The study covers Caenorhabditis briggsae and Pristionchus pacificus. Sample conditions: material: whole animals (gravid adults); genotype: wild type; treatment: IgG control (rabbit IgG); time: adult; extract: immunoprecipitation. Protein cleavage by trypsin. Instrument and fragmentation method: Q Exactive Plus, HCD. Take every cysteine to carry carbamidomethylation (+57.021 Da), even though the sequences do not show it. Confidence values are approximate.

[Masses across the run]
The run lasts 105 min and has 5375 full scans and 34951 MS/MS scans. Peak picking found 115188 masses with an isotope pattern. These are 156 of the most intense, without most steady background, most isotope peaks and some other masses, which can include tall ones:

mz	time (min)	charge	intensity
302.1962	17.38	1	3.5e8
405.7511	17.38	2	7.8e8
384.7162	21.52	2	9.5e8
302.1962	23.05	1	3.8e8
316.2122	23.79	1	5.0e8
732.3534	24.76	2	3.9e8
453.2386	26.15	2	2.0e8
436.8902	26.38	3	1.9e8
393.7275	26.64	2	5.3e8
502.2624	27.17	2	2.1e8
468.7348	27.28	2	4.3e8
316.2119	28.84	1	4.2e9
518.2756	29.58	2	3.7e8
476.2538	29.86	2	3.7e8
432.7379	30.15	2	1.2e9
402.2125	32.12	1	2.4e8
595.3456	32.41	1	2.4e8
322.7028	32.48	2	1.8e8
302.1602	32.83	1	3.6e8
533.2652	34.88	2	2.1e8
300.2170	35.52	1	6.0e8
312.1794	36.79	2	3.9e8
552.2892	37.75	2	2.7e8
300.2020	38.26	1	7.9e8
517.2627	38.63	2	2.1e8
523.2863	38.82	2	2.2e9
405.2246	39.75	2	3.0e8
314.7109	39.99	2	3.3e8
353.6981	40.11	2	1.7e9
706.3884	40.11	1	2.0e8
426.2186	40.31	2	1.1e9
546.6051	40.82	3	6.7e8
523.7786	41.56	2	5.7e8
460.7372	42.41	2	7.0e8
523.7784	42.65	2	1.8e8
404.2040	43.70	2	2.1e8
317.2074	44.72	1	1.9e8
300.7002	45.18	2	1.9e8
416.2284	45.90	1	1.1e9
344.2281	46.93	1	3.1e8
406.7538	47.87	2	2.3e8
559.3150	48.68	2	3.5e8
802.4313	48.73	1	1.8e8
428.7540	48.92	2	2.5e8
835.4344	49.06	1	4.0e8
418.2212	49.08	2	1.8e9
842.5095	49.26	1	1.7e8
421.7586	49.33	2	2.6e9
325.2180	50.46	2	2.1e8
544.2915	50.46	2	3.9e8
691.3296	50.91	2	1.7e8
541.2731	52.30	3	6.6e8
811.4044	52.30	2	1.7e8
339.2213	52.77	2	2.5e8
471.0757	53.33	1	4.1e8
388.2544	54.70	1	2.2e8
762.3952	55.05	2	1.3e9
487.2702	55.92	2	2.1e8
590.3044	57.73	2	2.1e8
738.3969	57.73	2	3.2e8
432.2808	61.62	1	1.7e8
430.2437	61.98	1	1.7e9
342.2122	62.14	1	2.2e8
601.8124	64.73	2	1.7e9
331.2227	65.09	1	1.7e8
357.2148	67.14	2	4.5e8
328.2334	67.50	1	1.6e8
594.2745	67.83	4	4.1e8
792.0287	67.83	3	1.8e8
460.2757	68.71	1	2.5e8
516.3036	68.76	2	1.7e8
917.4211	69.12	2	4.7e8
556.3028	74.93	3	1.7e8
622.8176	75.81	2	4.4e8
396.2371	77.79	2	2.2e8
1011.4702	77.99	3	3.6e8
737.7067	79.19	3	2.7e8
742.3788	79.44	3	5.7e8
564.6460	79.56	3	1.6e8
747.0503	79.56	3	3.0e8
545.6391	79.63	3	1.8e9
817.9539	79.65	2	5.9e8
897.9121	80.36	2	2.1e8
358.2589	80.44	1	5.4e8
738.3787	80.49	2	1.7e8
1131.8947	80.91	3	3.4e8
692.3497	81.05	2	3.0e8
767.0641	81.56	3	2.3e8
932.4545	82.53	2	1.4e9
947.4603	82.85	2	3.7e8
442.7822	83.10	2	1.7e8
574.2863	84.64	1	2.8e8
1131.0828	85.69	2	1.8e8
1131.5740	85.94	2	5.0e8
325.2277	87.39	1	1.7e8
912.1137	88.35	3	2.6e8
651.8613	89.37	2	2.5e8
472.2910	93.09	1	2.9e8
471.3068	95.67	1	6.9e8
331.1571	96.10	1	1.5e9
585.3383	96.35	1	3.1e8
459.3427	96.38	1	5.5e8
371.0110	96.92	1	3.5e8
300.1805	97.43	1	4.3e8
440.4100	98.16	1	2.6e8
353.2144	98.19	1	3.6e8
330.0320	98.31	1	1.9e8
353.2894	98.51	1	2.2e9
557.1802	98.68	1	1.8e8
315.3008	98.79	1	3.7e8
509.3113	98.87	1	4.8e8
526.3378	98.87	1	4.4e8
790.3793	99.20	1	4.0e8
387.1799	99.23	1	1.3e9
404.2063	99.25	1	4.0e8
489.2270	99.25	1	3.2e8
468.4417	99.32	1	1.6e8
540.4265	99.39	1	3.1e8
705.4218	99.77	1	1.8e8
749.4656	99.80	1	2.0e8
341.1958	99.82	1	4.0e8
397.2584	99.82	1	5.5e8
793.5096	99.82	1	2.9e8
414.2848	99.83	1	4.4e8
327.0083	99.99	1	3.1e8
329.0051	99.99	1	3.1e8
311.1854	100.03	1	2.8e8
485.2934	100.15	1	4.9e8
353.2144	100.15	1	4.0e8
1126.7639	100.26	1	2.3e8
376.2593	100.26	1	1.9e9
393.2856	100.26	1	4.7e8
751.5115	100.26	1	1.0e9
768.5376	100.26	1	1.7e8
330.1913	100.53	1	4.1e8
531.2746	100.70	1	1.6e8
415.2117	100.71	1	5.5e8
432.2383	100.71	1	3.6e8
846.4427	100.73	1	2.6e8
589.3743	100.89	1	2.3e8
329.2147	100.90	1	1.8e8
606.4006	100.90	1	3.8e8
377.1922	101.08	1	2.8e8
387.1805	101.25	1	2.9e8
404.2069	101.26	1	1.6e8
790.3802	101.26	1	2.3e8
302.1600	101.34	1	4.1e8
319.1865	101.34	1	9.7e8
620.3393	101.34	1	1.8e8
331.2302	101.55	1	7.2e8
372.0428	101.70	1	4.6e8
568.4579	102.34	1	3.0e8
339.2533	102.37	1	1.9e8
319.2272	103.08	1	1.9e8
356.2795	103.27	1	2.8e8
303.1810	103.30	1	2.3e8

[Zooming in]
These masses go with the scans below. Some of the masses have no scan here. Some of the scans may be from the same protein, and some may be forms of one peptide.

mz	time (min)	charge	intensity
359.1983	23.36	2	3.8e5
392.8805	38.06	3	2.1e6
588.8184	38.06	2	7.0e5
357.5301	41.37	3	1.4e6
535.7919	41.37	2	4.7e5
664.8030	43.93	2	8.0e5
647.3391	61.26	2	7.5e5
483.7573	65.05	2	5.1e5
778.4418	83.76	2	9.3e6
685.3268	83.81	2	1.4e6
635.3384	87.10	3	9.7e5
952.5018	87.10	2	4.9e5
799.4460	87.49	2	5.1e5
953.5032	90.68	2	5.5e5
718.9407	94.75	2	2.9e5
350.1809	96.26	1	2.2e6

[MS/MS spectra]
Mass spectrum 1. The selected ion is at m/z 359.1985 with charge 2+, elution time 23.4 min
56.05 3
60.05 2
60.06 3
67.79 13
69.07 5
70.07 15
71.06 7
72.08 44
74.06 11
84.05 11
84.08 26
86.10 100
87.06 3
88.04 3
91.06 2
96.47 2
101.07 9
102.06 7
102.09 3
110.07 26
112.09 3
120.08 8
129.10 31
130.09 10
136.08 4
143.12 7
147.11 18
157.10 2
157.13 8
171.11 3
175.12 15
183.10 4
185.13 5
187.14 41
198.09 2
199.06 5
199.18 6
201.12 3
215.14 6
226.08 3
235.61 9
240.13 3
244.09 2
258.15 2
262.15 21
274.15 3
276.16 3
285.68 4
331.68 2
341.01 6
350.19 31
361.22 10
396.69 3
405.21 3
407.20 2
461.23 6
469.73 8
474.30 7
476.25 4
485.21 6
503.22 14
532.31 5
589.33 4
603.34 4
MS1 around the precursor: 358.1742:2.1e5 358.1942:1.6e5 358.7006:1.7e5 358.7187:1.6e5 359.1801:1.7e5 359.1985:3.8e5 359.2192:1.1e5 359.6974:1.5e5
Sequence: unassigned

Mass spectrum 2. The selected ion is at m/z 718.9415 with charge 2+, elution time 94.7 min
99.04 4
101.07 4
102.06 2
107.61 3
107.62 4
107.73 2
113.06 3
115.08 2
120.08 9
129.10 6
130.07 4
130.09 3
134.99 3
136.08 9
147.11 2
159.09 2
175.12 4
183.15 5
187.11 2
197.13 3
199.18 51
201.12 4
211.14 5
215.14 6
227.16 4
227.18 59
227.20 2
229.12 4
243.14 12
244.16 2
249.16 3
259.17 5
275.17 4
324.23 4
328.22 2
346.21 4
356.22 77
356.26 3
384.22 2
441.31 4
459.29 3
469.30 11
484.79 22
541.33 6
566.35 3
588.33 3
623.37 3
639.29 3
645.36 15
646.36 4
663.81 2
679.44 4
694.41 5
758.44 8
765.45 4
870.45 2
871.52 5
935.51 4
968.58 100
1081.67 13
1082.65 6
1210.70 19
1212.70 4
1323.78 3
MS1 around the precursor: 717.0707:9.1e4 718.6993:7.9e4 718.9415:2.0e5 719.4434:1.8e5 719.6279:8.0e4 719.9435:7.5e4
Sequence: LLELPLLGELAAGK, 99%
Protein: Cytochrome P450 (WBGene00091190, A0A2A6BTN0, Pristionchus pacificus)
What each peak is: y1 147.11; y3 275.17; y4 346.21; y5 459.29; y6 588.33; y7 645.36; y8 758.44; y9 871.52; y10 968.58; y10(2+) 484.79; y11 1081.67; y11(2+) 541.33; y12 1210.70; y13 1323.78; b2 227.18; b3 356.22; b4 469.30; b5 566.35; b6 679.44; y1-H2O 129.10; y1-NH3 130.09; y2-NH3 187.11; a2 199.18; a3 328.22; a4 441.31; LP-CO internal 183.15; LP internal 211.14; LE-CO internal 215.14; LE internal 243.14; LPL internal 324.23; imm(E) 102.06

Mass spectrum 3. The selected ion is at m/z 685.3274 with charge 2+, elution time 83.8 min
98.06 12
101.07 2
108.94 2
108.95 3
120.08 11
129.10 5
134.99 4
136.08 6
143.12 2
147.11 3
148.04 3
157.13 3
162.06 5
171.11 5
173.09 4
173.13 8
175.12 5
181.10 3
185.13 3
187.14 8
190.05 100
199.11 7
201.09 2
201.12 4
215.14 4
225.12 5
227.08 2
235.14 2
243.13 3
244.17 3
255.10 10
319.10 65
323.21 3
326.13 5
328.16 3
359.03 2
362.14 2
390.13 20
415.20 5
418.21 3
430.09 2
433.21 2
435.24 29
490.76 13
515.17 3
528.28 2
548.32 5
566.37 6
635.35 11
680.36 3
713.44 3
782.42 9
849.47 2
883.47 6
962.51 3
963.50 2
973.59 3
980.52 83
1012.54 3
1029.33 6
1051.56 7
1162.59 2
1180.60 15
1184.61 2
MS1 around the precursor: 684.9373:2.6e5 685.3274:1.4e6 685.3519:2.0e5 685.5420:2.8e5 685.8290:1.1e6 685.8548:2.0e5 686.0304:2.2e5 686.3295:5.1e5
Sequence: [Acetyl]-M[Oxidation]EAPTFSIPYR, 99%
Protein: Galectin (WBGene00305056, A0A8R1V3Q0, Pristionchus pacificus)
What each peak is: y1 175.12; y3 435.24; y4 548.32; y5 635.35; y6 782.42; y7 883.47; y8 980.52; y8(2+) 490.76; y9 1051.56; y10 1180.60; b1 190.05; b2 319.10; b3 390.13; y3-NH3 418.21; y8-H2O 962.51; y10-H2O 1162.59; b2-CH4SO 255.10; b3-CH4SO 326.13; a1 162.06; a3 362.14; PT-CO internal 171.11; EA-CO internal 173.09; SI-CO internal 173.13; PT-H2O internal 181.10; PT internal 199.11; EA internal 201.09; SI internal 201.12; PTFS internal 433.21; imm(F) 120.08; imm(Y) 136.08

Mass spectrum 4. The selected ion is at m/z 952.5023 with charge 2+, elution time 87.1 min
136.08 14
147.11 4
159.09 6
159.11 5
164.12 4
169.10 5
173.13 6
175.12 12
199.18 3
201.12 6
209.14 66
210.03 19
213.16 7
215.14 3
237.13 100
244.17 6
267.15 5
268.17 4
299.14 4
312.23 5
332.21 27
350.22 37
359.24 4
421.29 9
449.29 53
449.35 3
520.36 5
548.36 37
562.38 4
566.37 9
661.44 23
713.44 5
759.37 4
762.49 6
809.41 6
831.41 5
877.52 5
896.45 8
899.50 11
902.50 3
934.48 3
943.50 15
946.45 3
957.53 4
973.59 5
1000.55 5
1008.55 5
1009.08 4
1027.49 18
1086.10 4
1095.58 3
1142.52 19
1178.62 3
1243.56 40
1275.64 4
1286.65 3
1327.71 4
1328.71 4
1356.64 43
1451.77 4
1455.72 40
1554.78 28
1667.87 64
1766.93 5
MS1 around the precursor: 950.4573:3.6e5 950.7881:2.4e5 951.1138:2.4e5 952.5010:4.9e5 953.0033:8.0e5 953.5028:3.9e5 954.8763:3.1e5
Sequence: HVLVVLTDMSSYAEALR, 99%
Protein: Probable V-type proton ATPase subunit B 1 (vha-12, Q619C0, Caenorhabditis briggsae)
What each peak is: y1 175.12; y3 359.24; y7 809.41; y8 896.45; y9 1027.49; y10 1142.52; y11 1243.56; y12 1356.64; y13 1455.72; y14 1554.78; y15 1667.87; y16 1766.93; b2 237.13; b3 350.22; b4 449.29; b5 548.36; b6 661.44; b7 762.49; b8 877.52; b9 1008.55; b10 1095.58; b3-H2O 332.21; a2 209.14; a4 421.29; a5 520.36; prec-H2O(2+) 943.50; VL internal 213.16; LT internal 215.14; VLV internal 312.23; imm(Y) 136.08

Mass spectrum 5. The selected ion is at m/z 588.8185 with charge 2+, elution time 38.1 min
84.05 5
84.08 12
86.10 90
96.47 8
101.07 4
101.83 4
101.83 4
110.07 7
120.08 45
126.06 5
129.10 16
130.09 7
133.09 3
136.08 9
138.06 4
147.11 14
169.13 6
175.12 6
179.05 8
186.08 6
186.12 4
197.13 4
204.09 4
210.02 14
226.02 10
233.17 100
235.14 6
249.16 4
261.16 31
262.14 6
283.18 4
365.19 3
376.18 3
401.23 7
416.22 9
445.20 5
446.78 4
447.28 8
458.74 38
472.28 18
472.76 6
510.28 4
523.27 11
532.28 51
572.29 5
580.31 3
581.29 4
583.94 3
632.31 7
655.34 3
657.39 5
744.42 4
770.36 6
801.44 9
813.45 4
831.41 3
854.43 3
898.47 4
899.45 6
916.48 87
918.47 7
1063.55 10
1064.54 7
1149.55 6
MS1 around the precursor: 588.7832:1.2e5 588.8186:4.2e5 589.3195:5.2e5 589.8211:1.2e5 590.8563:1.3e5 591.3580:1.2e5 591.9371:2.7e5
Sequence: IFN[Deamidated]GSGKPIDK, 99%
Protein: Probable V-type proton ATPase subunit B 1 (vha-12, Q619C0, Caenorhabditis briggsae)
What each peak is: y1 147.11; y2 262.14; y4 472.28; y6 657.39; y7 744.42; y8 801.44; y8(2+) 401.23; y9 916.48; y9(2+) 458.74; y10 1063.55; y10(2+) 532.28; b2 261.16; b3 376.18; y1-H2O 129.10; y1-NH3 130.09; y9-NH3 899.45; y10-H2O(2+) 523.27; b9-NH3 898.47; a2 233.17; GK internal 186.12; GKP internal 283.18; imm(K-NH3) 84.08; imm(L/I) 86.10; imm(F) 120.08

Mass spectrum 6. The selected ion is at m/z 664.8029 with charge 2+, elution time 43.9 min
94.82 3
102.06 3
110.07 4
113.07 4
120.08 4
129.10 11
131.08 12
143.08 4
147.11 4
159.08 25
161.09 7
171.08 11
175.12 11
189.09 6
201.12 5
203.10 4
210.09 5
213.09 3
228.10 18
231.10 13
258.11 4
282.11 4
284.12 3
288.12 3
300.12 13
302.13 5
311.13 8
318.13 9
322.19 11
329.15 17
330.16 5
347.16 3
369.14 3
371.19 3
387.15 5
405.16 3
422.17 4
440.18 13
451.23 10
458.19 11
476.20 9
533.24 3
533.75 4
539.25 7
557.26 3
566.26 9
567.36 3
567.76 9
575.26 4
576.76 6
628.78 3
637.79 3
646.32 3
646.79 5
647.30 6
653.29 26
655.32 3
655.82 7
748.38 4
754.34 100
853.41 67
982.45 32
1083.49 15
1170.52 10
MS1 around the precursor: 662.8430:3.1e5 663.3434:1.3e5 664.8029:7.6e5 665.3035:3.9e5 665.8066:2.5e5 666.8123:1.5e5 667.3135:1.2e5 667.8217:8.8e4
Sequence: ASSTEVTSDEFR, 99%
Protein: 2-oxoisovalerate dehydrogenase subunit alpha (WBGene00107454, A0A2A6C9L1, Pristionchus pacificus)
What each peak is: y1 175.12; y2 322.19; y3 451.23; y4 566.26; y5 653.29; y6 754.34; y7 853.41; y8 982.45; y9 1083.49; y10 1170.52; b2 159.08; b4 347.16; b5 476.20; b6 575.26; y9-H2O(2+) 533.24; y10-H2O(2+) 576.76; b3-H2O 228.10; b4-H2O 329.15; b5-H2O 458.19; b6-H2O 557.26; a2 131.08; ST-CO internal 161.09; ST-H2O internal 171.08; ST internal 189.09; VT internal 201.12; TE-CO internal 203.10; TE-H2O internal 213.09; TE internal 231.10; STE-H2O internal 300.12; STE internal 318.13; TEV internal 330.16; SSTE internal 405.16; imm(E) 102.06; imm(F) 120.08; y9-H2O(2+)+i 533.75

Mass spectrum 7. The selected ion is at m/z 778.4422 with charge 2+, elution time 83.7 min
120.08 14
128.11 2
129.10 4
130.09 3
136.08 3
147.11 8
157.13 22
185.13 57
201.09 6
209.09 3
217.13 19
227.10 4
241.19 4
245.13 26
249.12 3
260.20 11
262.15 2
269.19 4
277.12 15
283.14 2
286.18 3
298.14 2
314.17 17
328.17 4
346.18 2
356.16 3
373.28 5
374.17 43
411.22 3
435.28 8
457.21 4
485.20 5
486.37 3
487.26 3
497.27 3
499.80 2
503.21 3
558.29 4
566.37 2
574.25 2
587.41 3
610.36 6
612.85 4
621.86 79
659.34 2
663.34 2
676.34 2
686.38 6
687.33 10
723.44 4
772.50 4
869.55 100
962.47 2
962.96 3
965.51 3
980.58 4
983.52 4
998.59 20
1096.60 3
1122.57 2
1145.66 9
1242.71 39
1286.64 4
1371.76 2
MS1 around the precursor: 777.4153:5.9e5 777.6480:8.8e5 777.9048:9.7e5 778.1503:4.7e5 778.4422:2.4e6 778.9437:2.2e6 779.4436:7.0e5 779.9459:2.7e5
Sequence: LAEPFEPGQTLILK, 99%
Protein: Galectin (WBGene00305056, A0A8R1V3Q0, Pristionchus pacificus)
What each peak is: y1 147.11; y2 260.20; y3 373.28; y4 486.37; y5 587.41; y7 772.50; y8 869.55; y8(2+) 435.28; y9 998.59; y9(2+) 499.80; y10 1145.66; y11 1242.71; y11(2+) 621.86; y12 1371.76; y12(2+) 686.38; b2 185.13; b3 314.17; b4 411.22; b5 558.29; b6 687.33; y1-H2O 129.10; y1-NH3 130.09; y9-H2O 980.58; y11-H2O(2+) 612.85; a2 157.13; a3 286.18; a6 659.34; AE internal 201.09; EP-H2O internal 209.09; PF-CO internal 217.13; EP internal 227.10; PF internal 245.13; FE-CO internal 249.12; FE internal 277.12; PGQ internal 283.14; AEP internal 298.14; EPF-H2O internal 356.16; EPF internal 374.17; PGQTL internal 497.27; EPFE internal 503.21; PGQTLI internal 610.36; imm(F) 120.08

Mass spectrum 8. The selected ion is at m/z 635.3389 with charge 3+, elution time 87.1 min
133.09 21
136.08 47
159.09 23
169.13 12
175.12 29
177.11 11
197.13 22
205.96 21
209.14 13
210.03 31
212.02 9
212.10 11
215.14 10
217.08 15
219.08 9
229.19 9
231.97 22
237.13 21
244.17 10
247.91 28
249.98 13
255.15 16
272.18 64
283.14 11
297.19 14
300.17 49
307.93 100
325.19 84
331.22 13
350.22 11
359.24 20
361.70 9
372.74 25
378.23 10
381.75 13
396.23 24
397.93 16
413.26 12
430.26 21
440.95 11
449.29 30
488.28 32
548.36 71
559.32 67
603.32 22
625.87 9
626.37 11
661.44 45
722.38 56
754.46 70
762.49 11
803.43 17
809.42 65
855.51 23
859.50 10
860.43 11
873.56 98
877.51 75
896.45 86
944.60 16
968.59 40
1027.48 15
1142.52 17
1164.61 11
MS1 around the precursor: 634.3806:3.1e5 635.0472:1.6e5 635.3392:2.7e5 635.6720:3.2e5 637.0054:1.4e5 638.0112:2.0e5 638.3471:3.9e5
Same neutral mass as scan 4, in a different charge state and at about the same time. Recurring here: scan 4's b7, b8, y1, y3, y7, y8, y9 and y10.
Sequence: HVLVVLTDMSSYAEALR, 99%
Protein: Probable V-type proton ATPase subunit B 1 (vha-12, Q619C0, Caenorhabditis briggsae)
What each peak is: y1 175.12; y3 359.24; y4 488.28; y5 559.32; y6 722.38; y6(2+) 361.70; y7 809.42; y8 896.45; y9 1027.48; y10 1142.52; b2 237.13; b3 350.22; b4 449.29; b5 548.36; b6 661.44; b6(2+) 331.22; b7 762.49; b7(2+) 381.75; b8 877.51; b7-H2O(2+) 372.74; b8-H2O 859.50; b8-H2O(2+) 430.26; b11-H2O 1164.61; a2 209.14; LT-H2O internal 197.13; LT internal 215.14; TD internal 217.08; MS internal 219.08; imm(Y) 136.08

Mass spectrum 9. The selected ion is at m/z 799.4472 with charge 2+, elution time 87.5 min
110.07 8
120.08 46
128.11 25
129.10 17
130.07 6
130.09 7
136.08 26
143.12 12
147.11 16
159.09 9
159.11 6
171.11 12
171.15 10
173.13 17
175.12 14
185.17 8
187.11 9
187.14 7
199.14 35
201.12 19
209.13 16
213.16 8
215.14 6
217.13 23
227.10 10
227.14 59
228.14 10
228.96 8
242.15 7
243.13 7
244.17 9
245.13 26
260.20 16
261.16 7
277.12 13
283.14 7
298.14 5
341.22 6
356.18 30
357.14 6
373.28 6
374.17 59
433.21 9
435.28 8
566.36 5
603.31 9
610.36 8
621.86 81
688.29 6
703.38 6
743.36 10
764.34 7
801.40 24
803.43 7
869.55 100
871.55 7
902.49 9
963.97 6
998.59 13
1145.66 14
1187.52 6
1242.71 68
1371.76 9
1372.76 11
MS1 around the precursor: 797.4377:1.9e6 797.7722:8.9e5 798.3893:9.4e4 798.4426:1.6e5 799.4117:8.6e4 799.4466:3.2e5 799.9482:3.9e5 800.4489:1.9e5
Against scan 7, this peptide measures about 42.01 Da heavier. The peaks in common include that scan's y3, y8, y8(2+), y9, y10, y11, y11(2+) and y12. Moved by the same mass: scan 7's b2 to 227.14, b3 to 356.18.
Sequence: [Acetyl]-LAEPFEPGQTLILK, 80% or something unlisted, 20%
Protein: Galectin (WBGene00305056, A0A8R1V3Q0, Pristionchus pacificus), if the peptide is right
What each peak is: y1 147.11; y2 260.20; y3 373.28; y8 869.55; y8(2+) 435.28; y9 998.59; y10 1145.66; y11 1242.71; y11(2+) 621.86; y12 1371.76; b2 227.14; b3 356.18; y1-H2O 129.10; y1-NH3 130.09; b2-H2O 209.13; a1 128.11; a2 199.14; TL-CO internal 187.14; TL internal 215.14; PF-CO internal 217.13; EP internal 227.10; PF internal 245.13; FE internal 277.12; PGQ internal 283.14; AEP internal 298.14; EPF internal 374.17; PGQTLI internal 610.36; imm(F) 120.08; y12+i 1372.76

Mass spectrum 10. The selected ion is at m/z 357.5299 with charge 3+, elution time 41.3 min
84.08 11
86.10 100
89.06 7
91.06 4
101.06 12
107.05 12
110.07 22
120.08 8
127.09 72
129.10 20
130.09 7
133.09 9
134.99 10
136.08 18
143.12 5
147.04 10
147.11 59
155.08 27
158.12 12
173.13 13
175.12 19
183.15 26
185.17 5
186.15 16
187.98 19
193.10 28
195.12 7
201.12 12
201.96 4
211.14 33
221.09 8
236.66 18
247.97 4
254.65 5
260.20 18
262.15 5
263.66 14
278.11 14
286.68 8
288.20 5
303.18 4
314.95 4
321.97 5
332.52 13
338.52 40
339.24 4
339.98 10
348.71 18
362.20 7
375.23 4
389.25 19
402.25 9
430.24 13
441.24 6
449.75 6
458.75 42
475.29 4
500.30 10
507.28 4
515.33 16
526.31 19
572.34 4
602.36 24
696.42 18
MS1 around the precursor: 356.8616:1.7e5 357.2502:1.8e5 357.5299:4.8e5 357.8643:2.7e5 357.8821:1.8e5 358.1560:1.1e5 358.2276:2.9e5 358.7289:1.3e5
Sequence: GPGYGLHTIR, 99%
Protein: 2-oxoisovalerate dehydrogenase subunit alpha (WBGene00107454, A0A2A6C9L1, Pristionchus pacificus)
What each peak is: y1 175.12; y2 288.20; y3 389.25; y4 526.31; y4(2+) 263.66; y6 696.42; y6(2+) 348.71; y7(2+) 430.24; y8(2+) 458.75; y9(2+) 507.28; y9(3+) 338.52; b2 155.08; y4-H2O(2+) 254.65; y8-H2O(2+) 449.75; a2 127.09; GY-CO internal 193.10; GY internal 221.09; GYG internal 278.11; imm(L/I) 86.10; imm(H) 110.07; imm(Y) 136.08

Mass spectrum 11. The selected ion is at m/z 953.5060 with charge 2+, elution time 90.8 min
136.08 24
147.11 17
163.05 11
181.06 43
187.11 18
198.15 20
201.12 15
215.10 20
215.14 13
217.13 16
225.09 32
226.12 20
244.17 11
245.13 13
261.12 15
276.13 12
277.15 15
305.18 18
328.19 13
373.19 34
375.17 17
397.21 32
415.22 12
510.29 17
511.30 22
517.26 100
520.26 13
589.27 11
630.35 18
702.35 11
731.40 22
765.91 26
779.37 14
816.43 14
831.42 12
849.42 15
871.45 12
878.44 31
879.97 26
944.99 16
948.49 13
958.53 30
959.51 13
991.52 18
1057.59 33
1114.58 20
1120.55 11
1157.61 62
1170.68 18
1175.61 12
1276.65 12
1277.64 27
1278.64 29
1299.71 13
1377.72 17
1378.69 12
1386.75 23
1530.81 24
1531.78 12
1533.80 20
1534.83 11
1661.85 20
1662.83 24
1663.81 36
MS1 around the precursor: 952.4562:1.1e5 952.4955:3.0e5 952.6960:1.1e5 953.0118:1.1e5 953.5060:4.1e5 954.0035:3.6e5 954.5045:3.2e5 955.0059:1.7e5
Sequence: FPQFSEIVKITLPDGSQ, 99%
Protein: Probable V-type proton ATPase subunit B 1 (vha-12, Q619C0, Caenorhabditis briggsae)
What each peak is: y9 958.53; y10 1057.59; y11 1170.68; y12 1299.71; y13 1386.75; y14 1533.80; y15 1661.85; y16(2+) 879.97; b2 245.13; b3 373.19; b4 520.26; b7 849.42; b8 948.49; b5-H2O 589.27; b16-H2O(2+) 871.45; a2 217.13; prec-NH3(2+) 944.99; PQFSEI internal 702.35

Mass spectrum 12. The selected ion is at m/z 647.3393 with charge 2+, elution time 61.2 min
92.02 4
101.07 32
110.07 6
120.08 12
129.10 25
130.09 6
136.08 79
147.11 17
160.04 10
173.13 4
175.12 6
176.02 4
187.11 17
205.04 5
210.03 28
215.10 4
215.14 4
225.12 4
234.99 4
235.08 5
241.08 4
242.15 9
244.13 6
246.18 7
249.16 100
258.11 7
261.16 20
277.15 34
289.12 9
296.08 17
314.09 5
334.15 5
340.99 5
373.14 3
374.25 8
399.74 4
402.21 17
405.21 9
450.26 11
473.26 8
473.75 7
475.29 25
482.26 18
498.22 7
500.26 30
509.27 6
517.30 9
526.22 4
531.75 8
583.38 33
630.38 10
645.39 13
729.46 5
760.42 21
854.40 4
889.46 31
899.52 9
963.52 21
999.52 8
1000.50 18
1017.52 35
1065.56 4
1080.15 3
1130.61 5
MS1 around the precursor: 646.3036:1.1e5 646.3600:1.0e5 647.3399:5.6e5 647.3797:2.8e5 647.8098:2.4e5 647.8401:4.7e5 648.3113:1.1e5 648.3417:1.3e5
Sequence: YLQEDGITLNK, 99%
Protein: Cytochrome P450 (WBGene00091190, A0A2A6BTN0, Pristionchus pacificus)
What each peak is: y1 147.11; y2 261.16; y4 475.29; y6 645.39; y7 760.42; y8 889.46; y9 1017.52; y9(2+) 509.27; y10 1130.61; b2 277.15; b3 405.21; y1-H2O 129.10; y1-NH3 130.09; y2-NH3 244.13; y9-H2O 999.52; y9-NH3 1000.50; y9-H2O(2+) 500.26; a2 249.16; IT internal 215.14; LQ internal 242.15; QE internal 258.11; QED internal 373.14; imm(Q) 101.07; imm(Y) 136.08

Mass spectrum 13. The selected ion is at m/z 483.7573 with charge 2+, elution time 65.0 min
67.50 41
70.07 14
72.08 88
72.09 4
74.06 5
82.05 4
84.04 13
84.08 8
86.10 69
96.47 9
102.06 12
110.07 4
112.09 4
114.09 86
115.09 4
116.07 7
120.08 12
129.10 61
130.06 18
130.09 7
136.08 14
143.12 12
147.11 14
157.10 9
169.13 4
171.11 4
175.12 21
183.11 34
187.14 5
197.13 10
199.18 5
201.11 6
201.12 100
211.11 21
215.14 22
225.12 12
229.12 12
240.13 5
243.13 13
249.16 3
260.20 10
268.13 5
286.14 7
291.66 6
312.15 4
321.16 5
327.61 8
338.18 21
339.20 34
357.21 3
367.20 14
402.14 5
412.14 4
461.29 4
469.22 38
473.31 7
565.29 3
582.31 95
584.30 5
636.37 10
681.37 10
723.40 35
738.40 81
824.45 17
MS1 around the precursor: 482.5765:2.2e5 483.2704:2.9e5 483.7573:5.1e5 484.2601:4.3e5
Sequence: EVGVLMYR, 99%
Protein: 2-oxoisovalerate dehydrogenase subunit alpha (WBGene00107454, A0A2A6C9L1, Pristionchus pacificus)
What each peak is: y1 175.12; y2 338.18; y3 469.22; y4 582.31; y4(2+) 291.66; y5 681.37; y6 738.40; b2 229.12; b3 286.14; y2-NH3 321.16; y4-NH3 565.29; b2-H2O 211.11; b3-H2O 268.13; b4-H2O 367.20; a1 102.06; a2 201.12; VG-CO internal 129.10; VG internal 157.10; imm(V) 72.08; imm(E-H2O) 84.04; imm(L/I) 86.10; imm(R-NH3) 112.09; imm(Y) 136.08

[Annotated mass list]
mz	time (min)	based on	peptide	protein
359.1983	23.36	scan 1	no label	-
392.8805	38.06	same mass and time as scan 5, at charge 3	IFN[Deamidated]GSGKPIDK	vha-12
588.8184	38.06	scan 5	IFN[Deamidated]GSGKPIDK	vha-12
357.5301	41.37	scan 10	GPGYGLHTIR	2-oxoisovalerate dehydrogenase subunit alpha (A0A2A6C9L1)
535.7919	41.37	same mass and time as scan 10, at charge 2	GPGYGLHTIR	2-oxoisovalerate dehydrogenase subunit alpha (A0A2A6C9L1)
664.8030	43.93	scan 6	ASSTEVTSDEFR	2-oxoisovalerate dehydrogenase subunit alpha (A0A2A6C9L1)
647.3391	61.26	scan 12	YLQEDGITLNK	Cytochrome P450 (A0A2A6BTN0)
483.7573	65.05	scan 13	EVGVLMYR	2-oxoisovalerate dehydrogenase subunit alpha (A0A2A6C9L1)
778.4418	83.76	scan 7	LAEPFEPGQTLILK	Galectin (A0A8R1V3Q0)
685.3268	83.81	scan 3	[Acetyl]-M[Oxidation]EAPTFSIPYR	Galectin (A0A8R1V3Q0)
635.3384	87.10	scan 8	HVLVVLTDMSSYAEALR	vha-12
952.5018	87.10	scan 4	HVLVVLTDMSSYAEALR	vha-12
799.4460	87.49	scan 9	[Acetyl]-LAEPFEPGQTLILK (uncertain)	Galectin (A0A8R1V3Q0), if the peptide is right
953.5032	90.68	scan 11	FPQFSEIVKITLPDGSQ	vha-12
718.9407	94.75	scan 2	LLELPLLGELAAGK	Cytochrome P450 (A0A2A6BTN0)
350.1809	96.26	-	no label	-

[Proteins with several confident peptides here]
- Scans 2 and 12: 2 peptides of Cytochrome P450 (WBGene00091190, A0A2A6BTN0, Pristionchus pacificus). These scans cover residues 222-235 and 421-431 of its 501 residues.
- Scans 3 and 7: 2 peptides of Galectin (WBGene00305056, A0A8R1V3Q0, Pristionchus pacificus). These scans cover residues 1-11 and 14-27 of its 277 residues. Scan 9 may belong here too.
- Scans 4, 5, 8 and 11: 3 peptides of Probable V-type proton ATPase subunit B 1 (vha-12, Q619C0, Caenorhabditis briggsae). These scans cover residues 47-63, 113-123 and 272-288 of its 491 residues.
- Scans 6, 10 and 13: 3 peptides of 2-oxoisovalerate dehydrogenase subunit alpha (WBGene00107454, A0A2A6C9L1, Pristionchus pacificus). These scans cover residues 42-53, 168-175 and 297-306 of its 406 residues.